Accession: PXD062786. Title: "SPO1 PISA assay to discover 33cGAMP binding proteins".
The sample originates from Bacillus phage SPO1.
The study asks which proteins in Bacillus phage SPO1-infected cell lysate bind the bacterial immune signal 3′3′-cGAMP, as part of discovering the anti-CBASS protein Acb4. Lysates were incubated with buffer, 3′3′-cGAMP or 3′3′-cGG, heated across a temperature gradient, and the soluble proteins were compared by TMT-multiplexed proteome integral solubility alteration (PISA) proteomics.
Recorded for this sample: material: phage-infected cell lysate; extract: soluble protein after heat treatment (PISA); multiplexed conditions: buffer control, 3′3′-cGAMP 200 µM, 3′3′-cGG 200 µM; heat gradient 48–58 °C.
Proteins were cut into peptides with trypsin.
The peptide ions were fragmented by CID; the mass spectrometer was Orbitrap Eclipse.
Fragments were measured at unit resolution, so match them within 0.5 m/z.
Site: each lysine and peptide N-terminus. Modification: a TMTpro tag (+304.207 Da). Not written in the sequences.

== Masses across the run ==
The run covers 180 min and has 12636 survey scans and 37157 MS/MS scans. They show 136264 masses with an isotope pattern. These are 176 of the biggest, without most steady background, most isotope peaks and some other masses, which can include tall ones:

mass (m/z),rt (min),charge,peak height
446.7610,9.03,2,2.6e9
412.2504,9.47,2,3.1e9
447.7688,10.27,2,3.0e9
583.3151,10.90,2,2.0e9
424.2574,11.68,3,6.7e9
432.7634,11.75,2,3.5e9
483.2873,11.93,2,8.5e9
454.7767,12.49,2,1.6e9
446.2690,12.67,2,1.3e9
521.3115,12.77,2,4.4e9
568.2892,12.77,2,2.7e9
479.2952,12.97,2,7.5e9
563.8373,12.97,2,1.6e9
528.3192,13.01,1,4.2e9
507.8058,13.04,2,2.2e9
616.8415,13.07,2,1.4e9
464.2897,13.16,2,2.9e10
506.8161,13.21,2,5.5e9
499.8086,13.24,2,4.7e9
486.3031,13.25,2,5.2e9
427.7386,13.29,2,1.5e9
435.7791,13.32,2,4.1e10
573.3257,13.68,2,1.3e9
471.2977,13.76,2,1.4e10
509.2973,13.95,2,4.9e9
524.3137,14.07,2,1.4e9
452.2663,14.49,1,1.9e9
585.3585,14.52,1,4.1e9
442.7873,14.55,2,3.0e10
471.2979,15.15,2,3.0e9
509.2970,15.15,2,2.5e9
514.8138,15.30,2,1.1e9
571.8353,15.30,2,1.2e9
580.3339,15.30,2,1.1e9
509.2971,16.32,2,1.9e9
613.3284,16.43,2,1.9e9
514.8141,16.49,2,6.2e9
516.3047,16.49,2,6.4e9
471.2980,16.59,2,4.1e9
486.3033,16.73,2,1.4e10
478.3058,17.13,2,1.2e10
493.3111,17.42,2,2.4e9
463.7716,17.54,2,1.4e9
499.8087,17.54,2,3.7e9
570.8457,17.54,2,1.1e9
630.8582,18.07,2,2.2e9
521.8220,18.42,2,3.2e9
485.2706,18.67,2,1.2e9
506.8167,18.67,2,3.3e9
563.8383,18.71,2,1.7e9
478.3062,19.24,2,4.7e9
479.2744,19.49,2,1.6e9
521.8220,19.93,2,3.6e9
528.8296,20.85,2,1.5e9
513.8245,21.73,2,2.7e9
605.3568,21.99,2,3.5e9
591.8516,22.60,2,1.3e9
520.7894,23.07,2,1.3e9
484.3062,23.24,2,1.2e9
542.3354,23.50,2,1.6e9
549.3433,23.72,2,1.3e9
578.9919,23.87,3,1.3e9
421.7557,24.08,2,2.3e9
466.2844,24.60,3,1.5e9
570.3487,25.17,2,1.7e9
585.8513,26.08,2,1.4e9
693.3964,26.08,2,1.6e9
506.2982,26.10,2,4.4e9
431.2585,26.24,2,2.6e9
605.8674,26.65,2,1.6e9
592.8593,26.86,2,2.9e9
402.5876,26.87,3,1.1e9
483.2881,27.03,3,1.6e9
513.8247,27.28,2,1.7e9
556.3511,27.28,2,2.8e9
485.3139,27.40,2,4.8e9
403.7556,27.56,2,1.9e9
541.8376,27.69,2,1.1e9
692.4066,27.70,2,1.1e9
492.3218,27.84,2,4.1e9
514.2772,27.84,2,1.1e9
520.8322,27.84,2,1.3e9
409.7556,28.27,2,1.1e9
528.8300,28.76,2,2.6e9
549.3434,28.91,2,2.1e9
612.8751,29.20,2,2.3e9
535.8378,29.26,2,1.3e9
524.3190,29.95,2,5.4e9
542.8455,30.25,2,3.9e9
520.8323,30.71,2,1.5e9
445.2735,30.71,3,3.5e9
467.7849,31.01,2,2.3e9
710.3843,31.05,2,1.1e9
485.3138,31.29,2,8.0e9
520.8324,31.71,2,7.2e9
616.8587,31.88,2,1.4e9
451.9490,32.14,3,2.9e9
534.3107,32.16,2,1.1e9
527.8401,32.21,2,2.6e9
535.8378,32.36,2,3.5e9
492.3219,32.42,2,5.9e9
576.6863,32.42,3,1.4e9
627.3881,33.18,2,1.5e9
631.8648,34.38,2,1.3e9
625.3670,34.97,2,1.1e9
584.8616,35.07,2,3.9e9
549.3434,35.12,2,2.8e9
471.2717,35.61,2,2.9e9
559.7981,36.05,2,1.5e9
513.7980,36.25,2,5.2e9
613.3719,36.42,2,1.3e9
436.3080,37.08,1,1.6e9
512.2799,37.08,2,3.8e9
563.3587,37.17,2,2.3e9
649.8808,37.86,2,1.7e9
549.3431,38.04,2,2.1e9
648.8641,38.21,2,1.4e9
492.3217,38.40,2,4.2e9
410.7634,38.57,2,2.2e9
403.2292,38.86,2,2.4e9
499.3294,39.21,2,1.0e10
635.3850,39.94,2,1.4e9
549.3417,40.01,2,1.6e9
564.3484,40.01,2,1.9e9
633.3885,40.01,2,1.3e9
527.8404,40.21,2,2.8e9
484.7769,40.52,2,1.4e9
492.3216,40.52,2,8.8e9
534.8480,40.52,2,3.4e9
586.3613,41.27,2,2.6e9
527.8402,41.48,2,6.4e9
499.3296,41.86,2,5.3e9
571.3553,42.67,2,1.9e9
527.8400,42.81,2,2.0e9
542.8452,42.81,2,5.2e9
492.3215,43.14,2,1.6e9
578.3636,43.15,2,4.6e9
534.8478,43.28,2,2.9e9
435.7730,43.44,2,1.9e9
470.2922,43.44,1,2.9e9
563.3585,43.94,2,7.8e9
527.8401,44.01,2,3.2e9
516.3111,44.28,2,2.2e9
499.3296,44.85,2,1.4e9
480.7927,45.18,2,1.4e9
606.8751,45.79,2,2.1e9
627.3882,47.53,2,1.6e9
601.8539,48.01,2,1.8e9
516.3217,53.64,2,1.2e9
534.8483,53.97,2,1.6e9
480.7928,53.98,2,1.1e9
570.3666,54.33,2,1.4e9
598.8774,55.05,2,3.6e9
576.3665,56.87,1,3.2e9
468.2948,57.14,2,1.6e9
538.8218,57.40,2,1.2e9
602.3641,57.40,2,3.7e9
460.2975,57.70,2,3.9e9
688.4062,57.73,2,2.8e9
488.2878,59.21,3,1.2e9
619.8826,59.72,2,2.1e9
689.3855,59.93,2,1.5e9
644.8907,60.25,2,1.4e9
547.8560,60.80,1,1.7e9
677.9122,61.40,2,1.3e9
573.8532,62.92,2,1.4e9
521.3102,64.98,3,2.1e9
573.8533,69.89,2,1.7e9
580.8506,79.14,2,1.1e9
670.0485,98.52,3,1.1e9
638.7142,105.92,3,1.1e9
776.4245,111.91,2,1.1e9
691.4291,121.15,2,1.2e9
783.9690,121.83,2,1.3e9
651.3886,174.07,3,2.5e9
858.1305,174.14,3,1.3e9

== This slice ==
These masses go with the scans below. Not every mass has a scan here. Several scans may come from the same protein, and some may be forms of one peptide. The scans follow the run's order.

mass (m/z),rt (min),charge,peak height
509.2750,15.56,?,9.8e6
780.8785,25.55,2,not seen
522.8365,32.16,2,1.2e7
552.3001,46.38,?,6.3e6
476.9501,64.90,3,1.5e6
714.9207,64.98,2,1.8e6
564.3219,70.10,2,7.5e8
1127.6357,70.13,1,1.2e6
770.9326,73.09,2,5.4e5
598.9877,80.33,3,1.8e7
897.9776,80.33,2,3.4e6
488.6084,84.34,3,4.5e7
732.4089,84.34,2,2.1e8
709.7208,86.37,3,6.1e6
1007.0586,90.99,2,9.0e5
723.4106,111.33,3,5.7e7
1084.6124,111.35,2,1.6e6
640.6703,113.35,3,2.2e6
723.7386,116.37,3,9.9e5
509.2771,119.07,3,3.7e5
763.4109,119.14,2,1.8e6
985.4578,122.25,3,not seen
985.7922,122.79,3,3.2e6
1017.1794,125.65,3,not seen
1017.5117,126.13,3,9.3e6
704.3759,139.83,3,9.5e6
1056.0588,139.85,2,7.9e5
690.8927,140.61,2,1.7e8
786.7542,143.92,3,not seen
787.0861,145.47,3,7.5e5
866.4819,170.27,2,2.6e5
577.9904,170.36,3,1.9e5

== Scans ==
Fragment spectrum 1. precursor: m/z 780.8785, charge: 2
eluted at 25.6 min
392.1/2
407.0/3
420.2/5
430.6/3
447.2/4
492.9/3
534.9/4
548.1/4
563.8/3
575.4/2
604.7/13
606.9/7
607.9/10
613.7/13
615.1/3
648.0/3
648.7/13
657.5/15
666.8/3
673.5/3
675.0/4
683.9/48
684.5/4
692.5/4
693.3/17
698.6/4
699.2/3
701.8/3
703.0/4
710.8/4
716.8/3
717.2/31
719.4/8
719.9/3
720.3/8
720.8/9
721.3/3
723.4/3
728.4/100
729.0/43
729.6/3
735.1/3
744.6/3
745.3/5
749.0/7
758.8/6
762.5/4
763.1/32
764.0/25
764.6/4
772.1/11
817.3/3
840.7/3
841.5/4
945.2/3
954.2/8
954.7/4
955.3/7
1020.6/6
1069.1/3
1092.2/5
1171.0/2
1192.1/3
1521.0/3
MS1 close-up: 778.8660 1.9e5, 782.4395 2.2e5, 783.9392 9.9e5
Plausible peptides: {"STNSM(+15.99)INTGSAAS": 0.50}
Ions assigned: no ion series assigned

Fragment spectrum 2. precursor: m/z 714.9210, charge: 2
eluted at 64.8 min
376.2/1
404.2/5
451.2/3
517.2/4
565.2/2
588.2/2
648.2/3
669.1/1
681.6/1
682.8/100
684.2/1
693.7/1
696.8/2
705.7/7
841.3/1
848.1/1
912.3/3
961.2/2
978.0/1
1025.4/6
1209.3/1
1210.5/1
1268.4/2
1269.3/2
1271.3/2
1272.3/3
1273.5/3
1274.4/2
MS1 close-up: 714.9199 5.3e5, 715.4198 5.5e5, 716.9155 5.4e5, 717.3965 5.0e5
Plausible peptides: {"VIAEM(+15.99)GGK": 0.99}
Ions assigned: b1 (404.2), y1 (451.2), b2 (517.2), y3 (565.2), b3 (588.2), precursor-H2O²⁺ (705.7), y6 (912.3), y7 (1025.4)

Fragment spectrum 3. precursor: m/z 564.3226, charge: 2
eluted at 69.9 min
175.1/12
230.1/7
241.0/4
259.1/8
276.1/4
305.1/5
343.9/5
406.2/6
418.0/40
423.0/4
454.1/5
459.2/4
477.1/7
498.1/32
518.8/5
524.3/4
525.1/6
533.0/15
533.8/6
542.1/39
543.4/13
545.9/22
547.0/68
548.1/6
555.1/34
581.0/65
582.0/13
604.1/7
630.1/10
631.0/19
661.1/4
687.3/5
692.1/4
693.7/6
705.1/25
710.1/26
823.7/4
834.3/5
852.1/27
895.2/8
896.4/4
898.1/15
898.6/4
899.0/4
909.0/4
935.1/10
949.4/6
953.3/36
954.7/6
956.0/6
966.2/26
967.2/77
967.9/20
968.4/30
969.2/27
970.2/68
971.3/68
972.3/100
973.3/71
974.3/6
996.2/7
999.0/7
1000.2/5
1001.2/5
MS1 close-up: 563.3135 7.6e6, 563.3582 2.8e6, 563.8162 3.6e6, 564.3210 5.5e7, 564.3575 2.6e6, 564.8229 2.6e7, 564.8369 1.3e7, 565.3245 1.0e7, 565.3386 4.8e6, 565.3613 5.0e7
Plausible peptides: {"LEGTFTR": 0.99}
Ions assigned: y1 (175.1), b1 (418.0), y3 (423.0), b2 (547.0), b2 13C (548.1), precursor-H2O²⁺ (555.1), y5 (581.0), y5 13C (582.0), b3 (604.1), b4-H2O (687.3), y6-H2O (692.1), b4 (705.1), y6 (710.1), b5-H2O (834.3), b5 (852.1), b6-H2O (935.1), b6 (953.3)

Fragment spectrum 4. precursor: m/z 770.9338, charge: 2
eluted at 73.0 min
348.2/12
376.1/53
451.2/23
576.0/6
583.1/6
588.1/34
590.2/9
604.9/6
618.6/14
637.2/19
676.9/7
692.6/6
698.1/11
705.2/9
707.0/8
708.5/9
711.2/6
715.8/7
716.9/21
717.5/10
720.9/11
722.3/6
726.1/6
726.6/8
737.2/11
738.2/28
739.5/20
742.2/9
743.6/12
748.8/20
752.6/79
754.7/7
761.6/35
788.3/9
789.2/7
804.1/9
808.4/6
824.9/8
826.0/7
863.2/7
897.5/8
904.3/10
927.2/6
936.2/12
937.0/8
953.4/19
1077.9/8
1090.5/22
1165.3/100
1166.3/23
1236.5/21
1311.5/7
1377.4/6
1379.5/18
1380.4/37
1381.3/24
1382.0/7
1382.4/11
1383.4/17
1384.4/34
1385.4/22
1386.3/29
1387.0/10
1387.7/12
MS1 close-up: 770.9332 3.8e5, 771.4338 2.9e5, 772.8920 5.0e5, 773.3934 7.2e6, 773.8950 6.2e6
Plausible peptides: {"APDQSTWK": 0.55}
Protein: Gp18.2 (18.2, B6V2T1), if the peptide is right
Ions assigned: a1 (348.2), b1 (376.1), y1 (451.2), y7²⁺ (583.1), b3 (588.1), y2 (637.2), b4-H2O (698.1), y3 (738.2), precursor-H2O²⁺ (761.6), y4-NH3 (808.4), b6 (904.3), y5 (953.4), b7 (1090.5), y7 (1165.3), y7 13C (1166.3)

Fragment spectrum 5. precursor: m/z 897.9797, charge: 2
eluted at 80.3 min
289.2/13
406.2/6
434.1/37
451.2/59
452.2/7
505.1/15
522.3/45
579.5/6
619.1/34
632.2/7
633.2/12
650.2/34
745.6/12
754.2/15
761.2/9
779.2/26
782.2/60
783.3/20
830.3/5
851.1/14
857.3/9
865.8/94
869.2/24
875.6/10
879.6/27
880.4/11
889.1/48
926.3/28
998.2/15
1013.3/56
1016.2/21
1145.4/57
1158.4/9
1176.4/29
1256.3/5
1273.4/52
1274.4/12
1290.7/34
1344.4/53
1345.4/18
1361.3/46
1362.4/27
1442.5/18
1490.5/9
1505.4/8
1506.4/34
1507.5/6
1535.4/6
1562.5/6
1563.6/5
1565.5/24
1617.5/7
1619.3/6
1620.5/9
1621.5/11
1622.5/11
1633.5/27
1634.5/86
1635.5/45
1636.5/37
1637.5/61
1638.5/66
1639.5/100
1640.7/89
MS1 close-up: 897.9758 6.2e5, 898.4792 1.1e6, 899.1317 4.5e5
Plausible peptides: {"EANYSFEQAK": 0.99}
Ions assigned: a1 (406.2), b1 (434.1), y1 (451.2), y1 13C (452.2), b2 (505.1), y2 (522.3), y7-H2O²⁺ (579.5), b3 (619.1), y3-H2O (632.2), y3-NH3 (633.2), y3 (650.2), a4 (754.2), y4-H2O (761.2), y4 (779.2), b4 (782.2), b4 13C (783.3), b5 (869.2), precursor-H2O²⁺ (889.1), y5 (926.3), b6-H2O (998.2), y6 (1013.3), b6 (1016.2), b7 (1145.4), y7-H2O (1158.4), y7 (1176.4), b8-NH3 (1256.3), b8 (1273.4), b8 13C (1274.4), b9 (1344.4), b9 13C (1345.4), y9 (1361.3), y9 13C (1362.4)

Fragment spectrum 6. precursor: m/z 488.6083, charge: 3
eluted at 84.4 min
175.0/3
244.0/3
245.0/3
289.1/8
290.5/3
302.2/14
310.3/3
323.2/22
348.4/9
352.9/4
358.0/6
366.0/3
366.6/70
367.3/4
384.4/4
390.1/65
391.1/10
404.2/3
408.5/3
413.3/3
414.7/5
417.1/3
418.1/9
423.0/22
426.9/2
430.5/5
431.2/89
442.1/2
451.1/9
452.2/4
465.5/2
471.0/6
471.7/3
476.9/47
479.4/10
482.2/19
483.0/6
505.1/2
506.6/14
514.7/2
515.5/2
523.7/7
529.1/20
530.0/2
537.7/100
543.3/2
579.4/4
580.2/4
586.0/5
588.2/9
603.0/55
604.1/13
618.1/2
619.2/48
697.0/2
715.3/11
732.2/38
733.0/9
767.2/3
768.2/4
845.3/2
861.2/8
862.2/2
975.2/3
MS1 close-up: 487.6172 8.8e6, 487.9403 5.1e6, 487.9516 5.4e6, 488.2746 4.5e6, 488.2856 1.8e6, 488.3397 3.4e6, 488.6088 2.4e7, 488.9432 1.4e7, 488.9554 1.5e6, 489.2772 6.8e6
Plausible peptides: {"ISNLENVTNR": 0.99}
Protein: Gp18.2 (18.2, B6V2T1)
Ions assigned: y1 (175.0), y4²⁺ (245.0), y2 (289.1), y5²⁺ (302.2), y6²⁺ (366.6), y3 or a1 (390.1), b1 (418.1), y7²⁺ (423.0), b5²⁺ (431.2), a2 (476.9), b6-H2O²⁺ (479.4), b2 (505.1), y9²⁺ (523.7), b7-H2O²⁺ or b7-NH3²⁺ (529.1), b7²⁺ (537.7), b8²⁺ (588.2), y5 (603.0), y5 13C (604.1), b3 (619.2), b4-NH3 or y6-NH3 (715.3), y6 or b4 (732.2), y7 (845.3), b5 (861.2), b5 13C (862.2)

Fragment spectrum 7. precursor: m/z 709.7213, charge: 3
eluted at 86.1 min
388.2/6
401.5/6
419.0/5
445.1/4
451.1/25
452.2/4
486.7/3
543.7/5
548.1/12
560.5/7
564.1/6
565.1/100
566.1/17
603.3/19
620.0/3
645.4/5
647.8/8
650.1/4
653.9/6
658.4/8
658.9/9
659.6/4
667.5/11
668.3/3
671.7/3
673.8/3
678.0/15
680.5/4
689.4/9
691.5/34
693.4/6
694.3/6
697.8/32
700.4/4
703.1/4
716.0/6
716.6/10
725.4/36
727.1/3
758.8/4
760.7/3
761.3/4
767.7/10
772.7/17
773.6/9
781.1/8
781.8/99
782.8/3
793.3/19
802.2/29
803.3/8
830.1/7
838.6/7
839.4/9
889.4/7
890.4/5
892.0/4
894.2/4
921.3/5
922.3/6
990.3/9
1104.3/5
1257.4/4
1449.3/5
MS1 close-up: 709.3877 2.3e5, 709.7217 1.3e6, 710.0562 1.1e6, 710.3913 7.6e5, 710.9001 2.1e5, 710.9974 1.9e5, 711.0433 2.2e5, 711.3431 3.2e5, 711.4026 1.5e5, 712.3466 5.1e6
Plausible peptides: {"NIGNVSTNTEDINK": 0.99}
Protein: Gp18.2 (18.2, B6V2T1)
Ions assigned: b1 (419.0), y1 (451.1), y1 13C (452.2), b7-H2O²⁺ (486.7), b8-H2O²⁺ (543.7), y2-NH3 (548.1), y2 (565.1), y2 13C (566.1), b9²⁺ (603.3), b10²⁺ (667.5), b11-H2O²⁺ or b11-NH3²⁺ (716.6), b11²⁺ (725.4), b12-H2O²⁺ (772.7), b12²⁺ (781.8), y4 (793.3), b5 (802.2), b5 13C (803.3), b13²⁺ (839.4), b6 (889.4), y5 (922.3), b7 (990.3), b8 (1104.3)

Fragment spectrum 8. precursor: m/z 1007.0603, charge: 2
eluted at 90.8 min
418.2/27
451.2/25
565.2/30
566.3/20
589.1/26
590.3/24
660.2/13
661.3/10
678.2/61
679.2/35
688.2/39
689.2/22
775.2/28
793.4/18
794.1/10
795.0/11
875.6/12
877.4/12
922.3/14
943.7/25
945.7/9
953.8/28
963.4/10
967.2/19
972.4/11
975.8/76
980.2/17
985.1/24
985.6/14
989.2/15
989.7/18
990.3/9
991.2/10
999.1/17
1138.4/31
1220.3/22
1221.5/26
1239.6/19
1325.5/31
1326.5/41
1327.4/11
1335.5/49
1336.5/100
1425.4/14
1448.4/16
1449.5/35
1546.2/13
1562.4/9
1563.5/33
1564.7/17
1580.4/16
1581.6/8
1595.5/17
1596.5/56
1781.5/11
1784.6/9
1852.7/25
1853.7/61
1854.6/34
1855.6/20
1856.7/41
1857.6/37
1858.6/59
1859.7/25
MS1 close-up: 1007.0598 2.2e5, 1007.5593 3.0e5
Compared with scan 7, this peptide measures about 114.04 Da lighter. Shared peaks include scan 7's y1, y2, y4 and y5. Moved by the same mass: scan 7's b5 to 688.2 (b4 here), b6 to 775.2 (b5 here).
Plausible peptides: {"IGNVSTNTEDINK": 0.99}
Protein: Gp18.2 (18.2, B6V2T1)
Ions assigned: b1 (418.2), y1 (451.2), y2 (565.2), b3 (589.1), a4 or y3-H2O (660.2), y3 (678.2), y3 13C (679.2), b4 (688.2), b4 13C (689.2), b5 (775.2), y4 (793.4), y5 (922.3), b7-H2O (972.4), y8-NH3 (1221.5), y9 (1325.5), b10 (1335.5), y12 (1595.5)

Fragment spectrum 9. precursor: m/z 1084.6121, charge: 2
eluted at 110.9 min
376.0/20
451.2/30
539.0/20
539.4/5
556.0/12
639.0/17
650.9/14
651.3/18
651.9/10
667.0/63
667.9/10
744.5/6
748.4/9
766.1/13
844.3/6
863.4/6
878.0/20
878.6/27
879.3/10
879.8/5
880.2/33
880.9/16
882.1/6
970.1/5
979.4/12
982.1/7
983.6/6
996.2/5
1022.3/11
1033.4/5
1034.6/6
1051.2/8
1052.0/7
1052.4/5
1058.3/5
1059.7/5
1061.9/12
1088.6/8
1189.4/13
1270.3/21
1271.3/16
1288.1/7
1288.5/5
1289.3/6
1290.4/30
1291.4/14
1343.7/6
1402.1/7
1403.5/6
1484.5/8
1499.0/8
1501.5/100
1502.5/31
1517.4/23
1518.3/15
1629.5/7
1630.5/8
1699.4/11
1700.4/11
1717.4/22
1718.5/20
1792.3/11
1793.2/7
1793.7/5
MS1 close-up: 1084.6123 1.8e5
Plausible peptides: {"AYQPNPITVNDTVK": 0.99}
Protein: Gp18.2 (18.2, B6V2T1)
Ions assigned: b1 (376.0), y1 (451.2), b2 (539.0), a3 (639.0), y3 (651.3), b3 (667.0), b3 13C (667.9), y4 (766.1), b5 (878.0), y5 (880.2), y6 (979.4), b8 (1189.4), b9-H2O (1270.3), b9-H2O 13C (1271.3), b9 (1288.5), y9 (1290.4), y9 13C (1291.4), y11-NH3 (1484.5), y11 (1501.5), y11 13C (1502.5), b11 (1517.4), b11 13C (1518.3), y12 (1629.5), y12 13C (1630.5), b13 (1717.4), b13 13C (1718.5)

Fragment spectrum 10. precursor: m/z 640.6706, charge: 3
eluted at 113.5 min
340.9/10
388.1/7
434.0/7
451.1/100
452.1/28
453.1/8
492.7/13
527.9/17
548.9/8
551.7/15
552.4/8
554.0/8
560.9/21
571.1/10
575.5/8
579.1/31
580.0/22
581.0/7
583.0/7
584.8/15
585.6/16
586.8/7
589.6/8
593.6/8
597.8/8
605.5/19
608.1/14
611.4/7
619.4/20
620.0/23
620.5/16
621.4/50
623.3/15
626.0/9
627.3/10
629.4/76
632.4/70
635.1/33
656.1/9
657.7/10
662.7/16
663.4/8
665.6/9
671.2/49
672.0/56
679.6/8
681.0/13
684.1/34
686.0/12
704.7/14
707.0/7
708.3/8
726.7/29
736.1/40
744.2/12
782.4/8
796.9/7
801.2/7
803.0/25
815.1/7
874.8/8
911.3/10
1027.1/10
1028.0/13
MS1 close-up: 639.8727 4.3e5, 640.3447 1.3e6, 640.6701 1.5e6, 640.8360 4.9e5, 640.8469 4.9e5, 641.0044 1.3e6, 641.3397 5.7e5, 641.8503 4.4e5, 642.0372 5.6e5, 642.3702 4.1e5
Plausible peptides: {"SWEFEADATQK": 0.98}
Ions assigned: y3²⁺ (340.9), y5²⁺ (434.0), y1 (451.1), y1 13C (452.1), b5²⁺ (492.7), b6²⁺ (527.9), b7²⁺ (585.6), precursor-H2O³⁺ (635.1), b9²⁺ (671.2), y9²⁺ (672.0)

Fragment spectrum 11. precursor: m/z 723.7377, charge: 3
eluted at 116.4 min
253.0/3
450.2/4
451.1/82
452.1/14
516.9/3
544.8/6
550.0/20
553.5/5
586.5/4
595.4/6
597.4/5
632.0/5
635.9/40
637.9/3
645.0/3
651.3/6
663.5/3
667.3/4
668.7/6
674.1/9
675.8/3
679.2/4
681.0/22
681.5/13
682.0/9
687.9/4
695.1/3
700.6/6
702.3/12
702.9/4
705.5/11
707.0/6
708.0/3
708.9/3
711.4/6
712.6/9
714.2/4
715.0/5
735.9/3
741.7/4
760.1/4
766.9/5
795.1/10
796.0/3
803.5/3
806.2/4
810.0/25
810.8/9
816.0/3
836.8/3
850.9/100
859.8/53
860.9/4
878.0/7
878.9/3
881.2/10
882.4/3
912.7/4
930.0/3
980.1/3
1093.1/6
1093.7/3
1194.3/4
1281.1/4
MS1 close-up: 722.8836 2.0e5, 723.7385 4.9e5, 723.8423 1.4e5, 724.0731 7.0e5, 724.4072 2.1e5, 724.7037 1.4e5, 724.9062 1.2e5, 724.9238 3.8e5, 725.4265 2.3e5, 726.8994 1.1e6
Plausible peptides: {"AYQPNPITVN(+0.98)DTVK": 0.98}
Protein: Gp18.2 (18.2, B6V2T1)
Ions assigned: y1 (451.1), y1 13C (452.1), y2 (550.0), b9-H2O²⁺ (635.9), y3 (651.3), b10²⁺ (702.3), b12²⁺ (810.0), y12²⁺ (816.0), b13-H2O²⁺ (850.9), b13²⁺ (859.8), y5 (881.2), y8 (1194.3)

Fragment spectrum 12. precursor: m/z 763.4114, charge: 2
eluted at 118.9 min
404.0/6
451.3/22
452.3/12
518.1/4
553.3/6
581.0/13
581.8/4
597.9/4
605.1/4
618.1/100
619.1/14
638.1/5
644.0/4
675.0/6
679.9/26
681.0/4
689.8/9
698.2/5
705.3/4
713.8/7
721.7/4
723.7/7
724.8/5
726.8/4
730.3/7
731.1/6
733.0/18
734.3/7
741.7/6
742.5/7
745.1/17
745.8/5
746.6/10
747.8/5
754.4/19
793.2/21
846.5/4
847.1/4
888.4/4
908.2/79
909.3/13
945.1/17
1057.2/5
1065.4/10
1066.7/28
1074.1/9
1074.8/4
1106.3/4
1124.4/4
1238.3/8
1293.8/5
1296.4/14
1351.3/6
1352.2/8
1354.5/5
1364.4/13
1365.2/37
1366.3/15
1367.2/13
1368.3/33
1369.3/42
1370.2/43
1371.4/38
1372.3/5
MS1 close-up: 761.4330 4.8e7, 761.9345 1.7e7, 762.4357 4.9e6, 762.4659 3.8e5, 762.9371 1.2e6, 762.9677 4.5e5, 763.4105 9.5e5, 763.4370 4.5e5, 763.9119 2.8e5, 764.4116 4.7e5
Plausible peptides: {"FEVIDSENLR": 0.99}
Ions assigned: b2 (581.0), y5 (618.1), y5 13C (619.1), b3 (679.9), b3 13C (681.0), y6 (733.0), precursor-H2O²⁺ (754.4), b4 (793.2), b5 (908.2), b5 13C (909.3), y8 (945.1), y9-NH3 (1057.2), y9 (1074.1), b7-H2O (1106.3), b7 (1124.4), b8 (1238.3), b9 (1351.3)

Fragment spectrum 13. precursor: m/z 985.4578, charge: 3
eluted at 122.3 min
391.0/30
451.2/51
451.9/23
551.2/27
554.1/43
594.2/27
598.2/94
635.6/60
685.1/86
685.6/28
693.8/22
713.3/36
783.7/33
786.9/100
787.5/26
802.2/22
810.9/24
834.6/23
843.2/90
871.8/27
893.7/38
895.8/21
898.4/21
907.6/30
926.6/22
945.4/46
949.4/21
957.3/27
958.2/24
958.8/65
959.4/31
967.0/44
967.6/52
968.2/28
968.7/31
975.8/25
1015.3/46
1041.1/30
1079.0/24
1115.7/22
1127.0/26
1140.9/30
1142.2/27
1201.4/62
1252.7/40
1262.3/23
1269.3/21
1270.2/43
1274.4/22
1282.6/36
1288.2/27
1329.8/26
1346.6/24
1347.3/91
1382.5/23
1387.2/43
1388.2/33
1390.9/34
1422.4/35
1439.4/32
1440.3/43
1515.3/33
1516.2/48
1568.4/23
Plausible peptides: {"FSLGEM(+15.99)DSTVQGLQTNDQEYESR": 0.90}
Protein: Gp18.2 (18.2, B6V2T1)
Ions assigned: y3 (391.0), y4 (554.1), b8²⁺ (594.2), b12²⁺ (786.9), b13-H2O²⁺ (834.6), b13²⁺ (843.2), b14-H2O²⁺ (898.4), b14²⁺ (907.6), b16²⁺ (1015.3), b19²⁺ (1201.4), y10 (1269.3), b20²⁺ (1282.6), b21²⁺ (1347.3), y11 (1382.5), b22²⁺ (1390.9), y12 (1439.4)

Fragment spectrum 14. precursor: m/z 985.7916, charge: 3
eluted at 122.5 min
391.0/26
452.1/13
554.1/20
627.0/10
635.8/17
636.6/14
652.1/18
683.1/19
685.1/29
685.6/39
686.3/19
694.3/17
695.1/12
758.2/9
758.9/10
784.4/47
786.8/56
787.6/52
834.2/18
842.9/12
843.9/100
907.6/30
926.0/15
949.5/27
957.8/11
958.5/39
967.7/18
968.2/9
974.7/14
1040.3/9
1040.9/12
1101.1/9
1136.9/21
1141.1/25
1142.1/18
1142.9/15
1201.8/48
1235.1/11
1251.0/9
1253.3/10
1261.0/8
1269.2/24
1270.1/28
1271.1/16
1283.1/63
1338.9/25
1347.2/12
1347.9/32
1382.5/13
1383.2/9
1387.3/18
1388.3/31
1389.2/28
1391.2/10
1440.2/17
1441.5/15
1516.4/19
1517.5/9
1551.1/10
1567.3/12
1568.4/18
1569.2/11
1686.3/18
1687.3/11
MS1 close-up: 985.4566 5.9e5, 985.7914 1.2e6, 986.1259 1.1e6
Plausible peptides: {"FSLGEM(+15.99)DSTVQGLQTN(+0.98)DQEYESR": 0.40, "FSLGEM(+15.99)DSTVQGLQTNDQEYESR selected as M+1": 0.15, "FSLGEM(+15.99)DSTVQ(+0.98)GLQTNDQEYESR": 0.10, "FSLGEM(+15.99)DSTVQGLQ(+0.98)TNDQEYESR": 0.10}
Protein: Gp18.2 (18.2, B6V2T1), if the peptide is right
Ions assigned (best match): y3 (391.0), b1 (452.1), y4 (554.1), b3 (652.1), y5 (683.1), b11²⁺ (758.2), y13²⁺ (784.4), b12²⁺ (786.8), y14²⁺ or b13-H2O²⁺ (834.2), b13²⁺ (843.9), b14²⁺ (907.6), b15²⁺ (957.8), b18²⁺ (1136.9), b19²⁺ (1201.8), y10-NH3 (1253.3), b20²⁺ (1283.1), b21²⁺ (1347.9), b22²⁺ (1391.2), y13 (1568.4), y13 13C (1569.2)

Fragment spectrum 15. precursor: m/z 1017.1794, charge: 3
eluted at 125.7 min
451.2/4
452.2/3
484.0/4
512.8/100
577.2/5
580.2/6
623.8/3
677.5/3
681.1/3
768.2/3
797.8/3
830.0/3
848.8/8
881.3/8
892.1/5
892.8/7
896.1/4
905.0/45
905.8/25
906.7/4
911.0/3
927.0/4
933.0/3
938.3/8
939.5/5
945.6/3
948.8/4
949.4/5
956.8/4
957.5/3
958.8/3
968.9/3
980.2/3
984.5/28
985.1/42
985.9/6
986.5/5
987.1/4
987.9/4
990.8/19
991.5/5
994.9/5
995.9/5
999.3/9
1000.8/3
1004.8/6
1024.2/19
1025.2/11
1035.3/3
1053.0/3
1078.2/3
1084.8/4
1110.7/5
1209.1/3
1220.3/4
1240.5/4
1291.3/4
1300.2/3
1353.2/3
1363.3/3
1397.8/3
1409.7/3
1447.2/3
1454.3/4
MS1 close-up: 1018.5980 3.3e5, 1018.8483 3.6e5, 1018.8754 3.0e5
Plausible peptides: {"GAFTSLGSGDEQGGQLSEPPSYEK": 0.99}
Protein: Gp18.2 (18.2, B6V2T1)
Ions assigned: y1 (451.2), y6²⁺ (512.8), b4 (681.1), b5 (768.2), b15²⁺ (848.8), b6 (881.3), b16²⁺ (905.0), b7 (938.3), b17²⁺ (948.8), y15²⁺ (984.5), y6 (1024.2), y18²⁺ (1084.8), y8 (1240.5)

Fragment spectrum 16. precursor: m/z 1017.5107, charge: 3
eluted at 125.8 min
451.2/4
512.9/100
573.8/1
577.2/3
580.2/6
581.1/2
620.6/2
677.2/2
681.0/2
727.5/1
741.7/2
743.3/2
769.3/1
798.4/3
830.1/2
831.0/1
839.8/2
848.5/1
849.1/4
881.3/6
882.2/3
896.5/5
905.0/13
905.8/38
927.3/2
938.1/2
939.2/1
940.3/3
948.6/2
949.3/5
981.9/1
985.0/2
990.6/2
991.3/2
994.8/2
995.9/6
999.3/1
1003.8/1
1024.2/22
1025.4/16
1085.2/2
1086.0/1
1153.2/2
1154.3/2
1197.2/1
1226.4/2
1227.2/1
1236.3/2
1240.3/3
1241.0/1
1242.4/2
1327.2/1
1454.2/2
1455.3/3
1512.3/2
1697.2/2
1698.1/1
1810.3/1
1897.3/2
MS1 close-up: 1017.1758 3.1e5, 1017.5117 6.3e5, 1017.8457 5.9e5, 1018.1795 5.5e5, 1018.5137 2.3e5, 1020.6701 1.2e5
Plausible peptides: {"GAFTSLGSGDEQGGQLSEPPSYEK selected as M+1": 0.95}
Protein: Gp18.2 (18.2, B6V2T1)
Ions assigned: y1 (451.2), y6²⁺ (512.9), y7²⁺ (577.2), y12²⁺ (798.4), b15²⁺ (849.1), b6 (881.3), b6 13C (882.2), b16-H2O²⁺ (896.5), b16²⁺ (905.8), y5 (927.3), b17²⁺ (949.3), y6 (1024.2), b21²⁺ (1154.3), y8 (1240.3)

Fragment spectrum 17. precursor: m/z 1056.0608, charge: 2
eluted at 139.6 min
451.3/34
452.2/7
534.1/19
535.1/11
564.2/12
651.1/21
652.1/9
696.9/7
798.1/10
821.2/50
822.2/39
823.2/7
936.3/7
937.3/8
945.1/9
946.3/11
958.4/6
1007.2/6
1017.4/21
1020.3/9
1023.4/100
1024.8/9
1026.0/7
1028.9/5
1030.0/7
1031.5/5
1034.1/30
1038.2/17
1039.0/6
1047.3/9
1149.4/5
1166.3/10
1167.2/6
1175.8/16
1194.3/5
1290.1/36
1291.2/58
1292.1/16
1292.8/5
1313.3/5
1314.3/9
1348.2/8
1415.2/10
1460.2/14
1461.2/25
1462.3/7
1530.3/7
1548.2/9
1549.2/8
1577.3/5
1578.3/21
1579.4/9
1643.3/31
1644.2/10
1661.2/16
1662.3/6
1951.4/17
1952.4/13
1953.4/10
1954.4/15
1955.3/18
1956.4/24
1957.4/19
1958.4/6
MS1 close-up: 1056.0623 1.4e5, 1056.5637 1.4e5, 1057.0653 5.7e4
Plausible peptides: {"GGDYTFTEDGLSIK": 0.99}
Protein: Gp18.2 (18.2, B6V2T1)
Ions assigned: y1 (451.3), y1 13C (452.2), b3 (534.1), y2 (564.2), y3 (651.1), y3 13C (652.1), b4 (696.9), b5 (798.1), y5 (821.2), y6 (936.3), b6 (945.1), y8-NH3 (1149.4), y8 (1166.3), y8 13C (1167.2)

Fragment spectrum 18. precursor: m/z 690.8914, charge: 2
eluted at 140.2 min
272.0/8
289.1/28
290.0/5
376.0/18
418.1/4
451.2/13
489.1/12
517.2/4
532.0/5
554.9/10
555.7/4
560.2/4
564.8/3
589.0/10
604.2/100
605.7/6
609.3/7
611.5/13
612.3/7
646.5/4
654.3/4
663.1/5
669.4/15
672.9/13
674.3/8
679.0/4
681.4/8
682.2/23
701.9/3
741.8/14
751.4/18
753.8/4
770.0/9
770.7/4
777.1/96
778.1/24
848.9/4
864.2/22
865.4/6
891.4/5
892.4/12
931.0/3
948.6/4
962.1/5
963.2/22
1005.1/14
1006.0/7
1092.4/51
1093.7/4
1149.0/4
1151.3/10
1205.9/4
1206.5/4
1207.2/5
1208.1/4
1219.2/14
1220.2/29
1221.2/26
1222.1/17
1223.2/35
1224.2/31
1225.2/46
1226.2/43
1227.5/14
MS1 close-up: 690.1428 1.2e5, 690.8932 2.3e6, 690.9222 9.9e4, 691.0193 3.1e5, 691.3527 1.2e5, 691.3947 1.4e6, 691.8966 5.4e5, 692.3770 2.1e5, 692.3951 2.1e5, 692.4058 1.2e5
Plausible peptides: {"AIDFLVENR": 0.99}
Ions assigned: y2-NH3 (272.0), y2 (289.1), b1 (376.0), y3 (418.1), b2 (489.1), y4 (517.2), b3 (604.2), b4 (751.4), y6 (777.1), y6 13C (778.1), b5 (864.2), b5 13C (865.4), y7 (892.4), b6 (963.2), y8 (1005.1), y8 13C (1006.0), b7 (1092.4), b8 (1206.5)

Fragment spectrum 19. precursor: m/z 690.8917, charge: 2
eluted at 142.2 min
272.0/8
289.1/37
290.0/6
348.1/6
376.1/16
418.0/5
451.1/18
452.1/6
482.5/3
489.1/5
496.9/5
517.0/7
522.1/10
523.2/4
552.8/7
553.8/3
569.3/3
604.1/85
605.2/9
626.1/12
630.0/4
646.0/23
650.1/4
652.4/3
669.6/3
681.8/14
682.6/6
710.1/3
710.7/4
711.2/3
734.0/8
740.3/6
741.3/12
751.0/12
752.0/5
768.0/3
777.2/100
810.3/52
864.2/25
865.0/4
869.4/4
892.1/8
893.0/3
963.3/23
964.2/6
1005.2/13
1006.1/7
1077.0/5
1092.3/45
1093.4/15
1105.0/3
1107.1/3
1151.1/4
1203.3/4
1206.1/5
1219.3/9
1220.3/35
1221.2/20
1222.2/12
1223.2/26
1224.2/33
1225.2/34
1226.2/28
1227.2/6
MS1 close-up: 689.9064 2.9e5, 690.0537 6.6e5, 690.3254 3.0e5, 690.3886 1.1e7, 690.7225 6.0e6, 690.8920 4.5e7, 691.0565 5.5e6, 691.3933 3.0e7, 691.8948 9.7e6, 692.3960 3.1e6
Same precursor as scan 18, but 2 min later. Recurring here: scan 18's b6, b7, y2, y3, y4, y6, y7 and y8.
Plausible peptides: {"AIDFLVENR": 0.99}
Ions assigned: y2-NH3 (272.0), y2 (289.1), a1 (348.1), b1 (376.1), y3 (418.0), b2 (489.1), y4 (517.0), b3 (604.1), b3 13C (605.2), y5 (630.0), precursor-H2O²⁺ (681.8), b4 (751.0), b4 13C (752.0), y6 (777.2), b5 (864.2), b5 13C (865.0), y7 (892.1), y7 13C (893.0), b6 (963.3), b6 13C (964.2), y8 (1005.2), y8 13C (1006.1), b7 (1092.3), b7 13C (1093.4)

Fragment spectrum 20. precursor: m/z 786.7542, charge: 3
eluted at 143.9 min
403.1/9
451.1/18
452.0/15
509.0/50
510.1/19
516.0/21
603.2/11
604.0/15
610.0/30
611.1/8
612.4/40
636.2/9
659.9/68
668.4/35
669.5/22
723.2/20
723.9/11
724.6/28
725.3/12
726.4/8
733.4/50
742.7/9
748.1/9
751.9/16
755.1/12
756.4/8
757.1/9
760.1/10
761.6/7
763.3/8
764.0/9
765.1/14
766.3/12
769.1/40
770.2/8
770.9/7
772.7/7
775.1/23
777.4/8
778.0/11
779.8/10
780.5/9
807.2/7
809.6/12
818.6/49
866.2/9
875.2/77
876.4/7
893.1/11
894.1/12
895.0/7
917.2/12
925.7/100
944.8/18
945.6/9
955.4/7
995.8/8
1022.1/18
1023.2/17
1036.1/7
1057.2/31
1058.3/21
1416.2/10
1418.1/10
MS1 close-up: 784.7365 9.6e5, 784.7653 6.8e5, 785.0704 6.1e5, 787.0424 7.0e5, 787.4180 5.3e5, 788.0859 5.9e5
Plausible peptides: {"VTVSTDTNTIEIGITGYNR": 0.99}
Protein: Gp18.2 (18.2, B6V2T1)
Ions assigned: y4 (509.0), y4 13C (510.1), b9-H2O²⁺ (603.2), b3 (604.0), y5 (610.0), y5 13C (611.1), b9²⁺ (612.4), b10-H2O²⁺ (659.9), b10²⁺ (668.4), y6 (723.2), b11²⁺ (733.4), b13²⁺ (818.6), b14²⁺ (875.2), y8 (893.1), b15²⁺ (925.7), b16-H2O²⁺ (944.8), y9 (1022.1)

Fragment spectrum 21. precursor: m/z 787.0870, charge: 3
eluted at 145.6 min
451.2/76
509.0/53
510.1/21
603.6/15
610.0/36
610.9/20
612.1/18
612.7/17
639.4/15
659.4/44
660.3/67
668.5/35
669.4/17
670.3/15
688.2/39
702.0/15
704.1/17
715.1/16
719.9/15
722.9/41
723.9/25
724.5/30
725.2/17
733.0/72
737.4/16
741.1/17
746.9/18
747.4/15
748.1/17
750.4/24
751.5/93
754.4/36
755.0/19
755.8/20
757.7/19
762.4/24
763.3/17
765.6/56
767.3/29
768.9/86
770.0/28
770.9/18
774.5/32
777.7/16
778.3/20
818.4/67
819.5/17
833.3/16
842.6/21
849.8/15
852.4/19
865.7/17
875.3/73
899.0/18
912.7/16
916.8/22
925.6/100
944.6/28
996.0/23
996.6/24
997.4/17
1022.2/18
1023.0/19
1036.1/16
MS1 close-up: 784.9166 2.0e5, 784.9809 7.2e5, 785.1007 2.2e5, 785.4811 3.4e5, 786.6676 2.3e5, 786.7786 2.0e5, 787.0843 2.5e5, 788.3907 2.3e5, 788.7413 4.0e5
Plausible peptides: {"VTVSTDTNTIEIGITGYNR selected as M+1": 0.60}
Protein: Gp18.2 (18.2, B6V2T1), if the peptide is right
Ions assigned: y4 (509.0), y4 13C (510.1), y5 (610.0), b10²⁺ (668.5), y6 (722.9), y6 13C (723.9), b11²⁺ (733.0), b13²⁺ (818.4), b15²⁺ (925.6), y9 (1022.2)

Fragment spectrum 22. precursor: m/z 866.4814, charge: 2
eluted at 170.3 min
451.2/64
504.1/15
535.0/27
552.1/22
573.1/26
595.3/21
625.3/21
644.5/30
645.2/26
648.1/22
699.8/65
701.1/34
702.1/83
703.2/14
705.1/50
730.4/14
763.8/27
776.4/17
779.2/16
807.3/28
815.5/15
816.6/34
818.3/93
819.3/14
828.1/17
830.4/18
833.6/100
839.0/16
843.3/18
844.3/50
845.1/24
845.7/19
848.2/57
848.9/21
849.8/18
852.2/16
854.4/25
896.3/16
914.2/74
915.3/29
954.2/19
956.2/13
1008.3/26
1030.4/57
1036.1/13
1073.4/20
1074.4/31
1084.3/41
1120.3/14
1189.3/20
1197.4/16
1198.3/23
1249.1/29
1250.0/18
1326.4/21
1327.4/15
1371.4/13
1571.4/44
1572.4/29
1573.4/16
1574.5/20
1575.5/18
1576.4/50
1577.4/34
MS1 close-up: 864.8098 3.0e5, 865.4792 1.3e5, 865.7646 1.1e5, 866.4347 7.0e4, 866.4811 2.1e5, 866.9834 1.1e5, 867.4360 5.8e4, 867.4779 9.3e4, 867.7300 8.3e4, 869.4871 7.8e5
Plausible peptides: {"TELGIPDEIVWR": 0.99}
Ions assigned: b2 (535.0), y4 (573.1), b3 (648.1), y5 (702.1), y5 13C (703.2), b4 (705.1), b5 (818.3), b5 13C (819.3), y7-H2O (896.3), y7 (914.2), b7 (1030.4), y9 (1084.3), y10 (1197.4), y11 (1326.4), y11 13C (1327.4), b10 (1371.4)

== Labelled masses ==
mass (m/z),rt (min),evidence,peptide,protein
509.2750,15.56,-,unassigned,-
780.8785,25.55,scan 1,STNSM(+15.99)INTGSAAS (uncertain),-
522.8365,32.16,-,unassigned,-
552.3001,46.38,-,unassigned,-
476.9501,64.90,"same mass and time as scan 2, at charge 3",VIAEM(+15.99)GGK,-
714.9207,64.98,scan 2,VIAEM(+15.99)GGK,-
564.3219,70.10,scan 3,LEGTFTR,-
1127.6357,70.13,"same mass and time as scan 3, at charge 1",LEGTFTR,-
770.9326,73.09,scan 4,APDQSTWK (uncertain),"Gp18.2 (B6V2T1), if the peptide is right"
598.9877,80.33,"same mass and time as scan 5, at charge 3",EANYSFEQAK,-
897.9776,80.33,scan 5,EANYSFEQAK,-
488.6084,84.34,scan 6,ISNLENVTNR,Gp18.2 (B6V2T1)
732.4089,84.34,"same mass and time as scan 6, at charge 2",ISNLENVTNR,Gp18.2 (B6V2T1)
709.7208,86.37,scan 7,NIGNVSTNTEDINK,Gp18.2 (B6V2T1)
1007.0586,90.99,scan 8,IGNVSTNTEDINK,Gp18.2 (B6V2T1)
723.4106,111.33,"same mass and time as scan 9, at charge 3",AYQPNPITVNDTVK,Gp18.2 (B6V2T1)
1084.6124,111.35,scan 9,AYQPNPITVNDTVK,Gp18.2 (B6V2T1)
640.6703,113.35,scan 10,SWEFEADATQK,-
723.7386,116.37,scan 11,AYQPNPITVN(+0.98)DTVK,Gp18.2 (B6V2T1)
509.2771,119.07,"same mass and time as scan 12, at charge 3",FEVIDSENLR,-
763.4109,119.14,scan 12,FEVIDSENLR,-
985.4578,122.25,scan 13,FSLGEM(+15.99)DSTVQGLQTNDQEYESR,Gp18.2 (B6V2T1)
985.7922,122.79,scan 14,FSLGEM(+15.99)DSTVQGLQTN(+0.98)DQEYESR (only a guess),"Gp18.2 (B6V2T1), if the peptide is right"
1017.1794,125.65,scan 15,GAFTSLGSGDEQGGQLSEPPSYEK,Gp18.2 (B6V2T1)
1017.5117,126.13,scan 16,GAFTSLGSGDEQGGQLSEPPSYEK selected as M+1,Gp18.2 (B6V2T1)
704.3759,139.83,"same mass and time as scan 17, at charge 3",GGDYTFTEDGLSIK,Gp18.2 (B6V2T1)
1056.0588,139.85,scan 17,GGDYTFTEDGLSIK,Gp18.2 (B6V2T1)
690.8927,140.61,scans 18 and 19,AIDFLVENR,-
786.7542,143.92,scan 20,VTVSTDTNTIEIGITGYNR,Gp18.2 (B6V2T1)
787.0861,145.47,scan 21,VTVSTDTNTIEIGITGYNR selected as M+1 (uncertain),"Gp18.2 (B6V2T1), if the peptide is right"
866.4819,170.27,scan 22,TELGIPDEIVWR,-
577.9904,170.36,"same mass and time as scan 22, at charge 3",TELGIPDEIVWR,-

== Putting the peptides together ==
- Scans 6, 7, 8, 9, 11, 13, 15, 16, 17 and 20: 8 peptides of Gp18.2 (18.2, B6V2T1). These scans cover residues 2-15, 68-91, 96-114, 131-144, 305-318 and 335-367 of its 431 residues. Scans 4, 14 and 21 may belong here too.